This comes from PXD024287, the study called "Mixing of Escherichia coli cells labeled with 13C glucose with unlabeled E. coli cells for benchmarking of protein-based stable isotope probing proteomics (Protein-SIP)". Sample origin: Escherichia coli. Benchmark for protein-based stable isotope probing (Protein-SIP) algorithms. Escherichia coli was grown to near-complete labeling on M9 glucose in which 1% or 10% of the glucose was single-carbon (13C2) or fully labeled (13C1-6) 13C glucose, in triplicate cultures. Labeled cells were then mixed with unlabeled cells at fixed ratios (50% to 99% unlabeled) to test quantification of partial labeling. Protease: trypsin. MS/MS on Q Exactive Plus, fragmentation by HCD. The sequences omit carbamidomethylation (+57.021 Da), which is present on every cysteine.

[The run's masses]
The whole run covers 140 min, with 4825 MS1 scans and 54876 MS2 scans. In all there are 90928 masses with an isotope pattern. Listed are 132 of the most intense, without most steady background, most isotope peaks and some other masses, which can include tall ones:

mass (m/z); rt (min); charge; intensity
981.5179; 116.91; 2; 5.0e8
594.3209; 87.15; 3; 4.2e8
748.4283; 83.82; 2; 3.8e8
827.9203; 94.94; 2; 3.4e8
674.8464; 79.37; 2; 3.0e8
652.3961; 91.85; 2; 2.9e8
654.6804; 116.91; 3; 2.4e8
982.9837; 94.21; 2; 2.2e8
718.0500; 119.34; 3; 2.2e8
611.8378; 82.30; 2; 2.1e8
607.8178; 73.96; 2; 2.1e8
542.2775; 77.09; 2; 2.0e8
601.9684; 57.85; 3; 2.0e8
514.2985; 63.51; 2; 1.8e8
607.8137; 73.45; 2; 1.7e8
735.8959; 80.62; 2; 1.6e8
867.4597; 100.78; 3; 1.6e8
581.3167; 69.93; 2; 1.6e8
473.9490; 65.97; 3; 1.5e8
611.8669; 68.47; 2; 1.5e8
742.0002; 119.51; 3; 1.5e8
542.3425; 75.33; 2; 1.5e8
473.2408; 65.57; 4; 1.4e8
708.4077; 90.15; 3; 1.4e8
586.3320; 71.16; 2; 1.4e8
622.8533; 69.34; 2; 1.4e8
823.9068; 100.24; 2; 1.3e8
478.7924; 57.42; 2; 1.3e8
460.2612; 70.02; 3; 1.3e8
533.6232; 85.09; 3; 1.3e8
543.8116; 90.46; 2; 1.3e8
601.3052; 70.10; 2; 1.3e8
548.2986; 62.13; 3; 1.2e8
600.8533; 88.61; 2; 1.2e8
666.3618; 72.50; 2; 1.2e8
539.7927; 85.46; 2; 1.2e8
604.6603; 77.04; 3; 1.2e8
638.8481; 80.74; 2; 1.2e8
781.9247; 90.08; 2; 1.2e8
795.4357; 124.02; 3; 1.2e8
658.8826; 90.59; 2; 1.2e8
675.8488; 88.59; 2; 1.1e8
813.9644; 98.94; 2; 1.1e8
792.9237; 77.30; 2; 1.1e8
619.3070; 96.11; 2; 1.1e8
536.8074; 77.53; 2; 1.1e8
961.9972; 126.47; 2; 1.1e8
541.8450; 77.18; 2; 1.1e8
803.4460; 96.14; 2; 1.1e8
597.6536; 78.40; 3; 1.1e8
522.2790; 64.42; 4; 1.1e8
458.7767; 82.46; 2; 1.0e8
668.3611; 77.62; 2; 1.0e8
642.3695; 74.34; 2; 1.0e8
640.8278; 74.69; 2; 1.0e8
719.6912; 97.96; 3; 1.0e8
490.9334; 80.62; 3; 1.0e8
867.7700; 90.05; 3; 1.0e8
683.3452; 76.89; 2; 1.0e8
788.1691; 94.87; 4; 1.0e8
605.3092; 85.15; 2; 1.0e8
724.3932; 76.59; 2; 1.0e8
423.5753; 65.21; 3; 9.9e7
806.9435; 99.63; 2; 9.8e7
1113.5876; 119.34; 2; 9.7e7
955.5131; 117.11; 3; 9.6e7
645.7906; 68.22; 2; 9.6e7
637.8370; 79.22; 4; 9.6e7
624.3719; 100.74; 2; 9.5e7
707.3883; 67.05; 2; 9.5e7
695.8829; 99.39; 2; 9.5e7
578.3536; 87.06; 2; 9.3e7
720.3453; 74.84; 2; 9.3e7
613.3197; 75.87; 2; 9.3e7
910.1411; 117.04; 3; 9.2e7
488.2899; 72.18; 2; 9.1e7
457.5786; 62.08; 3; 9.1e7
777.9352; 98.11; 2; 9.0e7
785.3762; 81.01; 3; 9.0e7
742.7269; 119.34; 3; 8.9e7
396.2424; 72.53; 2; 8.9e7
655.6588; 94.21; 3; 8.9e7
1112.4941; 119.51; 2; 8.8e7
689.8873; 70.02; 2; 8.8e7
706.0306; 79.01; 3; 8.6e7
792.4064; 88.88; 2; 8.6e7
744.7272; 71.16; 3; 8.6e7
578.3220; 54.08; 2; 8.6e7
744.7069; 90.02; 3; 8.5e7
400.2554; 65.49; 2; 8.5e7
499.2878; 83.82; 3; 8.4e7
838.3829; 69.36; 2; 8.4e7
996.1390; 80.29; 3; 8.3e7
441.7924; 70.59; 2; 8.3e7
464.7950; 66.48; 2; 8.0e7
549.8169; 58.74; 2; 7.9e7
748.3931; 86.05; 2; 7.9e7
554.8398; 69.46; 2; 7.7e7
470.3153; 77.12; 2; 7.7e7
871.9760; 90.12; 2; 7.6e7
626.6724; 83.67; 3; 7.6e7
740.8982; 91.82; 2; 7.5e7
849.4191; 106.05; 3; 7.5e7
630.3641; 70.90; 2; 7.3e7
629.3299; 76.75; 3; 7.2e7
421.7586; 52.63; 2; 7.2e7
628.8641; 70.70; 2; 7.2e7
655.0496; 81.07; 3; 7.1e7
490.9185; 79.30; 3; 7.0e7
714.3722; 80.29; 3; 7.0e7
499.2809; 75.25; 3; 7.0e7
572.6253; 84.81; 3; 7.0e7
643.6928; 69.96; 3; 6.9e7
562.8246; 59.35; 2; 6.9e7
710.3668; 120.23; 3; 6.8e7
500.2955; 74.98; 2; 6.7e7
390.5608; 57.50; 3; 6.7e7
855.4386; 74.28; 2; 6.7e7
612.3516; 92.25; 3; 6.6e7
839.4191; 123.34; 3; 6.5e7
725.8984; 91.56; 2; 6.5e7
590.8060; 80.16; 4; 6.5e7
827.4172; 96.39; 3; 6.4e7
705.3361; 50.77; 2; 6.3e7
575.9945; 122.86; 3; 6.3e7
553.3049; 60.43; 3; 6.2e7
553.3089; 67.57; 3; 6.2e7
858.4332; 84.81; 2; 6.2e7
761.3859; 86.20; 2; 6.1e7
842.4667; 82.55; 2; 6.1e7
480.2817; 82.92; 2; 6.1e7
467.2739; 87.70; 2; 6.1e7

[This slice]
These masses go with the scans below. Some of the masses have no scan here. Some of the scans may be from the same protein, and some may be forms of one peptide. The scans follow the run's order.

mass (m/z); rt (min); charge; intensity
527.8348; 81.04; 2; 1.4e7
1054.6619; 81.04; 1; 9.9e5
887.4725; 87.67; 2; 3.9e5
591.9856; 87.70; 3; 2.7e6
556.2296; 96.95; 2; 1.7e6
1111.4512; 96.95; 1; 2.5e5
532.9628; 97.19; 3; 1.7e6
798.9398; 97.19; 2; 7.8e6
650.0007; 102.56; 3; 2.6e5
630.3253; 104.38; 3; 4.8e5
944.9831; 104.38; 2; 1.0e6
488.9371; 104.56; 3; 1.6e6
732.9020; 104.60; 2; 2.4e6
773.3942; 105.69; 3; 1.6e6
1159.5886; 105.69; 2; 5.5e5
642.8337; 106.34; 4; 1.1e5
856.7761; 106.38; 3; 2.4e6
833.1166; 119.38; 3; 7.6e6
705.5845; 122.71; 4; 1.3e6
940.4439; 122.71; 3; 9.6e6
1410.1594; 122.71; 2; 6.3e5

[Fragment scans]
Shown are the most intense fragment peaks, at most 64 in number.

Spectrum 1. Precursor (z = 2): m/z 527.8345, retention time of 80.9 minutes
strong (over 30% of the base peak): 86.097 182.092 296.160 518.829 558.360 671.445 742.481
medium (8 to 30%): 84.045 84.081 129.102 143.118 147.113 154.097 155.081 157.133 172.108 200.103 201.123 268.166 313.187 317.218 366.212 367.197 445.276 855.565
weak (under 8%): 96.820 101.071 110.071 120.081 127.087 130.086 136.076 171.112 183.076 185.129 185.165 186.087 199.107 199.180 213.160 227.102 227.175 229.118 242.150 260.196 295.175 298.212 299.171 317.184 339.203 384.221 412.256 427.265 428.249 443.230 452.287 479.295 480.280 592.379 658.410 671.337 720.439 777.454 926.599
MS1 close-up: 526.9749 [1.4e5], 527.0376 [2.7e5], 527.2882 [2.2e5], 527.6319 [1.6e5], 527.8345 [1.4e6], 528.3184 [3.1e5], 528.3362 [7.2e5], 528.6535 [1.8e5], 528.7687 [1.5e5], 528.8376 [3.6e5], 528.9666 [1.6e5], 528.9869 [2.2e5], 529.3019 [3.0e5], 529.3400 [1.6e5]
Ion assignments: {"147.113": "y1", "260.196": "y2", "317.218": "y3", "445.276": "y4", "558.360": "y5", "671.445": "y6", "742.481": "y7", "855.565": "y8", "926.599": "y9", "200.103": "b2", "313.187": "b3", "384.221": "b4", "129.102": "y1-H2O", "130.086": "y1-NH3", "427.265": "y4-H2O", "428.249": "y4-NH3", "182.092": "b2-H2O", "183.076": "b2-NH3", "295.175": "b3-H2O", "296.160": "b3-NH3", "366.212": "b4-H2O", "367.197": "b4-NH3", "479.295": "b5-H2O", "480.280": "b5-NH3", "592.379": "b6-H2O", "720.439": "b7-H2O", "777.454": "b8-H2O", "101.071": "a1", "172.108": "a2", "518.829": "precursor-H2O 2+", "143.118": "internal GL-CO", "157.133": "internal AL-CO", "171.112": "internal GL", "185.129": "internal AL", "186.087": "internal QG", "199.180": "internal IL-CO", "227.175": "internal IL", "242.150": "internal LQ", "298.212": "internal LAI", "299.171": "internal LQG", "412.256": "internal ILQG", "84.045": "immonium Q-NH3", "84.081": "immonium K-NH3", "86.097": "immonium L/I"}
Call: QALAILQGLK - secure

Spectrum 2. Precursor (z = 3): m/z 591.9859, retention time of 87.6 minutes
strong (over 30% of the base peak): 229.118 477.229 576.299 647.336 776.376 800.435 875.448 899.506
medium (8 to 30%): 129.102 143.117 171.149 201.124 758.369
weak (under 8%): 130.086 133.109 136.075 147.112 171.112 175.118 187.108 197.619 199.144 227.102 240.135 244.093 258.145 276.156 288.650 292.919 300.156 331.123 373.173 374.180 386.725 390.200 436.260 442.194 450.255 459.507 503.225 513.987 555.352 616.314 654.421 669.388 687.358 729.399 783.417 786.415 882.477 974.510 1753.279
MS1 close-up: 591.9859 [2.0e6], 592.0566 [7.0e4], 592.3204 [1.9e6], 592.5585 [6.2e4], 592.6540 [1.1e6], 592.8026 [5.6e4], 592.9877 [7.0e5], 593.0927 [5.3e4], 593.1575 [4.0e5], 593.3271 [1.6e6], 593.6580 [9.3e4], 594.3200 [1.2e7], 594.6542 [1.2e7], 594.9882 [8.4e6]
Ion assignments: {"147.112": "y1", "276.156": "y2", "390.200": "y3", "477.229": "y4", "576.299": "y5", "288.650": "y5 2+", "647.336": "y6", "776.376": "y7", "875.448": "y8", "974.510": "y9", "374.180": "b3", "503.225": "b4", "616.314": "b5", "729.399": "b6", "800.435": "b7", "899.506": "b8", "450.255": "b8 2+", "129.102": "y1-H2O", "130.086": "y1-NH3", "258.145": "y2-H2O", "373.173": "y3-NH3", "758.369": "y7-H2O", "783.417": "b7-NH3", "882.477": "b8-NH3", "143.117": "internal AV-CO", "171.112": "internal AV", "171.149": "internal VV-CO", "187.108": "internal VS", "199.144": "internal VV", "201.124": "internal VE-CO", "229.118": "internal VE", "244.093": "internal NE", "300.156": "internal VEA", "331.123": "internal SNE"}
Call: MNKEILAVVEAVSNEK - secure

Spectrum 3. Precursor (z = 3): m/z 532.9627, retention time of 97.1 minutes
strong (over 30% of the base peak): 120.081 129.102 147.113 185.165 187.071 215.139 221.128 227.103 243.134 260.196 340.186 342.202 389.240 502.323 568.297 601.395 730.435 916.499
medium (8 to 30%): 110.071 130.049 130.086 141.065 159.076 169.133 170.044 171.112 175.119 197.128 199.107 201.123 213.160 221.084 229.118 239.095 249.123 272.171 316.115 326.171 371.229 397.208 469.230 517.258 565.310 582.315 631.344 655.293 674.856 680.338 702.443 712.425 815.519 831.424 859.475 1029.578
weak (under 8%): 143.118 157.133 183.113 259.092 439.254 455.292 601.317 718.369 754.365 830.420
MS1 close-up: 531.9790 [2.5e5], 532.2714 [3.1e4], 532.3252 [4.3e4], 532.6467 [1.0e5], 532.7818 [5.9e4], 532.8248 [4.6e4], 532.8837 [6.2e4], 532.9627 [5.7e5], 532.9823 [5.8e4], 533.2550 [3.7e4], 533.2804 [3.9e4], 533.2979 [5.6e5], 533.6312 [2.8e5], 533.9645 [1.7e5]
Ion assignments: {"147.113": "y1", "260.196": "y2", "389.240": "y3", "502.323": "y4", "601.395": "y5", "730.435": "y6", "859.475": "y7", "916.499": "y8", "1029.578": "y9", "243.134": "b2", "342.202": "b3", "439.254": "b4", "568.297": "b5", "129.102": "y1-H2O", "130.086": "y1-NH3", "371.229": "y3-H2O", "712.425": "y6-H2O", "215.139": "a2", "143.118": "internal IG-CO", "159.076": "internal GE-CO", "169.133": "internal VP-CO", "171.112": "internal IG", "185.165": "internal VI-CO", "187.071": "internal GE", "197.128": "internal VP", "199.107": "internal PE-CO", "201.123": "internal EV-CO", "213.160": "internal VI", "227.103": "internal PE", "229.118": "internal EV", "259.092": "internal EE", "316.115": "internal GEE", "326.171": "internal EVP", "340.186": "internal PEI", "397.208": "internal PEIG", "655.293": "internal PEIGEE"}
Call: IEVPEIGEEVIEIK - secure

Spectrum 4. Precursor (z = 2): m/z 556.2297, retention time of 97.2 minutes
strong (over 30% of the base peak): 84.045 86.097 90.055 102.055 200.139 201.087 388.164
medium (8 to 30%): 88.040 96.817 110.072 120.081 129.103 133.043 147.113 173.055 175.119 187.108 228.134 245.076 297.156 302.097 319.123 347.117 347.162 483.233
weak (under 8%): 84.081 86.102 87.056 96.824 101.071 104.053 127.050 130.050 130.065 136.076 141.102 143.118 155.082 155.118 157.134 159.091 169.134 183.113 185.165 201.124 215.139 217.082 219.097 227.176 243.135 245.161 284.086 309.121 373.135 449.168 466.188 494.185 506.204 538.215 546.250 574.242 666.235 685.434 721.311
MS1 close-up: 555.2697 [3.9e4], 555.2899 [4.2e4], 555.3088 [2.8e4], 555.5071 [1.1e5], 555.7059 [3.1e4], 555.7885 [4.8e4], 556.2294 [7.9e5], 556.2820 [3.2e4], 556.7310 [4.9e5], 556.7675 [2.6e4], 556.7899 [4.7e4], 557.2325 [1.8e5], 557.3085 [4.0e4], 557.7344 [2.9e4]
Ion assignments: {"90.055": "y1", "219.097": "y2", "538.215": "y5", "228.134": "b2", "388.164": "b3", "574.242": "b4", "721.311": "b5", "201.087": "y2-H2O", "373.135": "y4-H2O", "87.056": "a1", "200.139": "a2", "546.250": "a4", "173.055": "internal GD", "217.082": "internal DE-CO", "245.076": "internal DE", "284.086": "internal GDE-H2O", "302.097": "internal GDE", "319.123": "internal CW-CO", "347.117": "internal CW", "449.168": "internal FGDE", "494.185": "internal CWF", "506.204": "internal WFGD", "84.045": "immonium E-H2O", "86.097": "immonium L/I", "88.040": "immonium D", "102.055": "immonium E", "120.081": "immonium F", "133.043": "immonium C(cam)", "159.091": "immonium W"}
Call: NICWFGDEA - secure

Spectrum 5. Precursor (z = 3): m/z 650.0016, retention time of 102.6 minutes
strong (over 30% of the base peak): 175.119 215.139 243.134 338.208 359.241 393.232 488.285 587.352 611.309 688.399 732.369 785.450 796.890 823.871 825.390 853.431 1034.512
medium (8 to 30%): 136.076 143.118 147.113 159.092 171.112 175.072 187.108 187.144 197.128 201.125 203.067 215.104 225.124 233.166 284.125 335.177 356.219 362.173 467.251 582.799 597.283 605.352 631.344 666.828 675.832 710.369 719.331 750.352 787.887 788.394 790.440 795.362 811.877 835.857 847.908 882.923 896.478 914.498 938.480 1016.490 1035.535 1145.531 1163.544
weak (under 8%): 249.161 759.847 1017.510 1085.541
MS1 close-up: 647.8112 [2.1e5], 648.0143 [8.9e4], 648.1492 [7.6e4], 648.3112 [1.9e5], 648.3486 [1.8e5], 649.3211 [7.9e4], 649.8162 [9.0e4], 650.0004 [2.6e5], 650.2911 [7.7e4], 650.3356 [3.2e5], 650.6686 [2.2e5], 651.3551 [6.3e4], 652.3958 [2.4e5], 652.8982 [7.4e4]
Ion assignments: {"175.119": "y1", "359.241": "y3", "488.285": "y4", "587.352": "y5", "688.399": "y6", "785.450": "y7", "393.232": "y7 2+", "914.498": "y8", "582.799": "y10 2+", "611.309": "y11 2+", "675.832": "y12 2+", "732.369": "y13 2+", "796.890": "y14 2+", "853.431": "y15 2+", "243.134": "b2", "356.219": "b3", "1034.512": "b9", "1163.544": "b10", "896.478": "y8-H2O", "666.828": "y12-H2O 2+", "787.887": "y14-H2O 2+", "225.124": "b2-H2O", "338.208": "b3-H2O", "467.251": "b4-H2O", "1016.490": "b9-H2O", "1145.531": "b10-H2O", "215.139": "a2", "143.118": "internal GL-CO", "171.112": "internal GL", "201.125": "internal TV", "788.394": "y14-H2O 2+ M+1"}
Call: ELLEIEGLDEPTVEALR plus a sodium ion in place of a proton (+21.982 Da), site not determined - probable

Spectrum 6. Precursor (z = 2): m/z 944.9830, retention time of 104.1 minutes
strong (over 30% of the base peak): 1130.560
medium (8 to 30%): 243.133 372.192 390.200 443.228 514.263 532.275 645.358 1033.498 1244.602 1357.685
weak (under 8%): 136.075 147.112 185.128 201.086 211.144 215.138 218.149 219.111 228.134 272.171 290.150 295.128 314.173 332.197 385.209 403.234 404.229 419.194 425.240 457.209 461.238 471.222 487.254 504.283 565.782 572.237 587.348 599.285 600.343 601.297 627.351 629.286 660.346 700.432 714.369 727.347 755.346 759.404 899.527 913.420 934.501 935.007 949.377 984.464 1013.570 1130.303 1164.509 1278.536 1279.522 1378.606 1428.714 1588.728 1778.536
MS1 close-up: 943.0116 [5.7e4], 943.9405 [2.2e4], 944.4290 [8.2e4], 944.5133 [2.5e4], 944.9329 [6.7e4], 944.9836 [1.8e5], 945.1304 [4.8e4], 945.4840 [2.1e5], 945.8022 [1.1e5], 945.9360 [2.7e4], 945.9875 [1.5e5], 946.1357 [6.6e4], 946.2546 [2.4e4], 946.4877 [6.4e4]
Ion assignments: {"147.112": "y1", "218.149": "y2", "404.229": "y3", "660.346": "y5", "1033.498": "y8", "1130.560": "y9", "565.782": "y9 2+", "1244.602": "y10", "1428.714": "y12", "243.133": "b2", "390.200": "b3", "461.238": "b4", "532.275": "b5", "645.358": "b6", "759.404": "b7", "1357.685": "b12", "372.192": "b3-H2O", "443.228": "b4-H2O", "514.263": "b5-H2O", "627.351": "b6-H2O", "215.138": "a2", "504.283": "a5", "185.128": "internal AL", "219.111": "internal FA", "228.134": "internal LN", "290.150": "internal FAA", "332.197": "internal LFA", "403.234": "internal LFAA", "471.222": "internal PPFE", "599.285": "internal PPFEQ"}
Call: ELFAALNPPFEQQWAK - secure

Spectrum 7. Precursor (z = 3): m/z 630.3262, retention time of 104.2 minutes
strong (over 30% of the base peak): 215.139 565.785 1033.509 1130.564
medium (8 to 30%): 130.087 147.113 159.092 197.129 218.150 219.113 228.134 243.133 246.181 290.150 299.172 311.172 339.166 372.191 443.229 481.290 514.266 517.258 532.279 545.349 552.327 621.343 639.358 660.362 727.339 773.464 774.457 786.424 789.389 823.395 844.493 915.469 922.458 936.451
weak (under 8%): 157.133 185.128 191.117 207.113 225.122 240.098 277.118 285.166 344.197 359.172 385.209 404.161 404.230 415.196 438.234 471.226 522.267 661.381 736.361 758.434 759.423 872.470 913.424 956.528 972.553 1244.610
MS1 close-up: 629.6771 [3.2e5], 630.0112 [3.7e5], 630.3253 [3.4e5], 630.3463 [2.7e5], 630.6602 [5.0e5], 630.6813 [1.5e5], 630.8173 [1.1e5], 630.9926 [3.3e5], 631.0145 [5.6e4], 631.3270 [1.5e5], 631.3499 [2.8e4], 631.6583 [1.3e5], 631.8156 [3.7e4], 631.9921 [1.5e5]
Same neutral mass as scan 6, at another charge and at about the same time. Shared peaks include scan 6's b5, y1, y2, y3, y8, y9, y9 2+ and y10.
Ion assignments: {"147.113": "y1", "218.150": "y2", "404.230": "y3", "789.389": "y6", "936.451": "y7", "1033.509": "y8", "517.258": "y8 2+", "1130.564": "y9", "565.785": "y9 2+", "1244.610": "y10", "243.133": "b2", "532.279": "b5", "130.087": "y1-NH3", "225.122": "b2-H2O", "372.191": "b3-H2O", "443.229": "b4-H2O", "514.266": "b5-H2O", "215.139": "a2", "157.133": "internal AL-CO", "185.128": "internal AL", "191.117": "internal FA-CO", "219.113": "internal FA", "228.134": "internal LN", "277.118": "internal FE", "290.150": "internal FAA", "299.172": "internal ALN", "471.226": "internal PPFE", "727.339": "internal PPFEQQ", "159.092": "immonium W"}
Call: ELFAALNPPFEQQWAK - secure
Likely interfering peptide: RQPVASFEQALDWLVK, charge 3, m/z 629.68; its peaks: y2 246.181, b2 285.166, b4 481.290, y4 545.349, b5 552.327, b6 639.358, b7 786.424, y7 844.493, b8 915.469, y8 972.553

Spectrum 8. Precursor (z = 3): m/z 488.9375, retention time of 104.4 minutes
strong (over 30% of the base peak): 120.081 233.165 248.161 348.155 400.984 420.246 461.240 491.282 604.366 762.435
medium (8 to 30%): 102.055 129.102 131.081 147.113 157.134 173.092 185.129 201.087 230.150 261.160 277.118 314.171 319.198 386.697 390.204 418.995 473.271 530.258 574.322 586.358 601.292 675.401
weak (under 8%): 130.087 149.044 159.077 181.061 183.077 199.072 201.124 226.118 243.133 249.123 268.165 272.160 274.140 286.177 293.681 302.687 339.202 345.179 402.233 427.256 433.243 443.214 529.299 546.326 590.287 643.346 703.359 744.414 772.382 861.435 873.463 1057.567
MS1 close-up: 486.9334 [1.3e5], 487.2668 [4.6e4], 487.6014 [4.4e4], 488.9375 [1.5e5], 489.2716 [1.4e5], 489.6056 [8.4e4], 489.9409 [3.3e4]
Ion assignments: {"147.113": "y1", "248.161": "y2", "319.198": "y3", "420.246": "y4", "491.282": "y5", "604.366": "y6", "302.687": "y6 2+", "675.401": "y7", "762.435": "y8", "261.160": "b2", "390.204": "b3", "461.240": "b4", "574.322": "b5", "703.359": "b6", "861.435": "b8", "129.102": "y1-H2O", "130.087": "y1-NH3", "230.150": "y2-H2O", "402.233": "y4-H2O", "473.271": "y5-H2O", "586.358": "y6-H2O", "293.681": "y6-H2O 2+", "873.463": "y9-H2O", "529.299": "y11-H2O 2+", "772.382": "b7-H2O", "233.165": "a2", "433.243": "a4", "546.326": "a5", "131.081": "internal SA-CO", "157.134": "internal AL-CO", "159.077": "internal SA", "173.092": "internal AT", "183.077": "internal EA-H2O", "185.129": "internal AL", "201.087": "internal EA", "243.133": "internal LE", "249.123": "internal FE-CO", "268.165": "internal LAT-H2O", "272.160": "internal SAL", "274.140": "internal TAT", "277.118": "internal FE", "286.177": "internal LAT", "314.171": "internal EAL", "345.179": "internal ATAT", "348.155": "internal FEA", "443.214": "internal EALE", "102.055": "immonium E", "120.081": "immonium F"}
Call: IFEALESALATATK - secure

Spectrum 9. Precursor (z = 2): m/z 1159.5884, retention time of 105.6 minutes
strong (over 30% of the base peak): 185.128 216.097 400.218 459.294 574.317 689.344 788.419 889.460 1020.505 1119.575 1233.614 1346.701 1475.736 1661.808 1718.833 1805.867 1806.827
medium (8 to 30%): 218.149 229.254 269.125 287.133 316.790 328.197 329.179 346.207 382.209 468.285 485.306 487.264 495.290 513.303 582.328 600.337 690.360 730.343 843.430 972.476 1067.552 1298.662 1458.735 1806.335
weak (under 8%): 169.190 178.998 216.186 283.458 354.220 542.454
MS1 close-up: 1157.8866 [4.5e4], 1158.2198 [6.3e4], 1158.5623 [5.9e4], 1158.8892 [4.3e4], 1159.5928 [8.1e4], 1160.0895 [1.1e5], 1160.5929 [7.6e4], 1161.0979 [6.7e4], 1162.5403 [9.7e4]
Ion assignments: {"218.149": "y2", "346.207": "y3", "459.294": "y4", "574.317": "y5", "689.344": "y6", "788.419": "y7", "889.460": "y8", "1020.505": "y9", "1119.575": "y10", "1233.614": "y11", "1346.701": "y12", "1475.736": "y13", "1661.808": "y14", "1718.833": "y15", "1805.867": "y16", "185.128": "b2", "400.218": "b4", "513.303": "b5", "600.337": "b6", "843.430": "b8", "972.476": "b9", "1298.662": "b12", "328.197": "y3-H2O", "329.179": "y3-NH3", "382.209": "b4-H2O", "495.290": "b5-H2O", "582.328": "b6-H2O", "1067.552": "b10-H2O", "485.306": "a5", "216.097": "internal SQ", "269.125": "internal ASQ-H2O", "287.133": "internal ASQ"}
Call: LASQLSGWELNVMTVDDLQAK - secure

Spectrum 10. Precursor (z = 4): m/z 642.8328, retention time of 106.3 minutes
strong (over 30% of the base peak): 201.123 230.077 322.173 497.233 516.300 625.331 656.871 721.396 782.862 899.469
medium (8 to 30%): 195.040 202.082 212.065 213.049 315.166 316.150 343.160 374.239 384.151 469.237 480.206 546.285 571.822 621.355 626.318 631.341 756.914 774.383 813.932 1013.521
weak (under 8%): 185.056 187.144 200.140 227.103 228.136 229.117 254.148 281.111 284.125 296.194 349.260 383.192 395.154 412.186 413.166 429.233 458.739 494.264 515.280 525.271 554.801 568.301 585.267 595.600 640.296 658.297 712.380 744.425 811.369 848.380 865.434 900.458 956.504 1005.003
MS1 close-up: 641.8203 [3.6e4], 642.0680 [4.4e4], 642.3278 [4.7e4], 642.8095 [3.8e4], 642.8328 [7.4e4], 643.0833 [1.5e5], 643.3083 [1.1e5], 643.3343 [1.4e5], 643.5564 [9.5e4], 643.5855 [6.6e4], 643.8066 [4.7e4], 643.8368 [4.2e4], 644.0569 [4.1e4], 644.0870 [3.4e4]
Ion assignments: {"516.300": "y4", "458.739": "y7 2+", "515.280": "y8 2+", "571.822": "y9 2+", "621.355": "y10 2+", "656.871": "y11 2+", "721.396": "y12 2+", "756.914": "y13 2+", "813.932": "y14 2+", "899.469": "y16 2+", "1013.521": "y18 2+", "230.077": "b2", "343.160": "b3", "658.297": "b6", "712.380": "y12-H2O 2+", "1005.003": "y18-NH3 2+", "212.065": "b2-H2O", "213.049": "b2-NH3", "412.186": "b4-H2O", "413.166": "b4-NH3", "525.271": "b5-H2O", "640.296": "b6-H2O", "202.082": "a2", "315.166": "a3", "200.140": "internal NI-CO", "201.123": "internal IS", "228.136": "internal NI", "229.117": "internal LD", "316.150": "internal SLD", "429.233": "internal ISLD"}
Call: DNISLDLGNNAEAVILREDMLPR - secure

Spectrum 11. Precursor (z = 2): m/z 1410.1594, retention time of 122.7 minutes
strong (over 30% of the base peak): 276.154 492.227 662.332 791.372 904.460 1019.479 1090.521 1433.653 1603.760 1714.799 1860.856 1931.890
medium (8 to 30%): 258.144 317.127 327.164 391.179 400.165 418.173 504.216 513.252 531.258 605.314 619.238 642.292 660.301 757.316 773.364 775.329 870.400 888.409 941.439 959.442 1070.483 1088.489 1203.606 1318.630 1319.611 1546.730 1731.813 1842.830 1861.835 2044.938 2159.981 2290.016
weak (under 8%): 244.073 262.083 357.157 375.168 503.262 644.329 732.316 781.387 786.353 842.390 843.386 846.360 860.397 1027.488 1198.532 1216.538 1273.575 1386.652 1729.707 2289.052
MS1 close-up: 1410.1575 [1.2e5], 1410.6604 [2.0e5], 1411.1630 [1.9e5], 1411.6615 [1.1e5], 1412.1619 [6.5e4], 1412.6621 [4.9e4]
Ion assignments: {"276.154": "y2", "391.179": "y3", "492.227": "y4", "605.314": "y5", "662.332": "y6", "791.372": "y7", "904.460": "y8", "1019.479": "y9", "1090.521": "y10", "1203.606": "y11", "1318.630": "y12", "1433.653": "y13", "1546.730": "y14", "1603.760": "y15", "1731.813": "y16", "1860.856": "y17", "1931.890": "y18", "2159.981": "y20", "2289.052": "y21", "317.127": "b3", "418.173": "b4", "531.258": "b5", "660.301": "b6", "775.329": "b7", "888.409": "b8", "959.442": "b9", "1088.489": "b10", "1216.538": "b11", "1273.575": "b12", "1386.652": "b13", "258.144": "y2-H2O", "644.329": "y6-H2O", "773.364": "y7-H2O", "1714.799": "y16-NH3", "1842.830": "y17-H2O", "400.165": "b4-H2O", "513.252": "b5-H2O", "642.292": "b6-H2O", "757.316": "b7-H2O", "870.400": "b8-H2O", "941.439": "b9-H2O", "1070.483": "b10-H2O", "1198.532": "b11-H2O", "503.262": "a5", "244.073": "internal CT-H2O", "262.083": "internal CT", "357.157": "internal CTL-H2O", "375.168": "internal CTL"}
Call: GVCTLEDLAEQGIDDLADIEGLTDEK - secure

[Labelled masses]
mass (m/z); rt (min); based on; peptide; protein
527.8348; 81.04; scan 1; QALAILQGLK; cysP
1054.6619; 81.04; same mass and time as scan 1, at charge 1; QALAILQGLK; cysP
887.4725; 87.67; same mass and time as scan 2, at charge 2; MNKEILAVVEAVSNEK; nusA
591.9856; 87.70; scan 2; MNKEILAVVEAVSNEK; nusA
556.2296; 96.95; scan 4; NICWFGDEA; nusA
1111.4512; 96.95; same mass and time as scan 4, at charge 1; NICWFGDEA; nusA
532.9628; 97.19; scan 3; IEVPEIGEEVIEIK; nusA
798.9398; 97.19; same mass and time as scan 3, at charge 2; IEVPEIGEEVIEIK; nusA
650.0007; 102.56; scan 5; ELLEIEGLDEPTVEALR with a sodium ion in place of a proton (+21.982 Da) (unlocalised); nusA
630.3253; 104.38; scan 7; ELFAALNPPFEQQWAK; cysP
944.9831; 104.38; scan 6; ELFAALNPPFEQQWAK; cysP
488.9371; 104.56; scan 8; IFEALESALATATK; nusA
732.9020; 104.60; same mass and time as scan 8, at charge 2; IFEALESALATATK; nusA
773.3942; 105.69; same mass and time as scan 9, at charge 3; LASQLSGWELNVMTVDDLQAK; nusA
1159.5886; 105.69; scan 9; LASQLSGWELNVMTVDDLQAK; nusA
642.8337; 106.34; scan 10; DNISLDLGNNAEAVILREDMLPR; nusA
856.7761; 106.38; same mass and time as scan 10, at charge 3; DNISLDLGNNAEAVILREDMLPR; nusA
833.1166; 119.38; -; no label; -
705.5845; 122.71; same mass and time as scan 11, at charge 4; GVCTLEDLAEQGIDDLADIEGLTDEK; nusA
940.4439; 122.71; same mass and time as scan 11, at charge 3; GVCTLEDLAEQGIDDLADIEGLTDEK; nusA
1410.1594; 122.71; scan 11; GVCTLEDLAEQGIDDLADIEGLTDEK; nusA

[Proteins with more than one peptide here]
- Scans 1, 6 and 7: 2 peptides of Thiosulfate-binding protein (cysP, P16700). These scans cover residues 38-53 and 72-81 of its 338 residues.
- Scans 2, 3, 4, 5, 8, 9, 10 and 11: 8 peptides of Transcription termination/antitermination protein NusA (nusA, P0AFF8). These scans cover residues 1-16, 23-36, 148-170, 211-224, 327-347, 391-407, 452-477 and 487-495 of its 495 residues.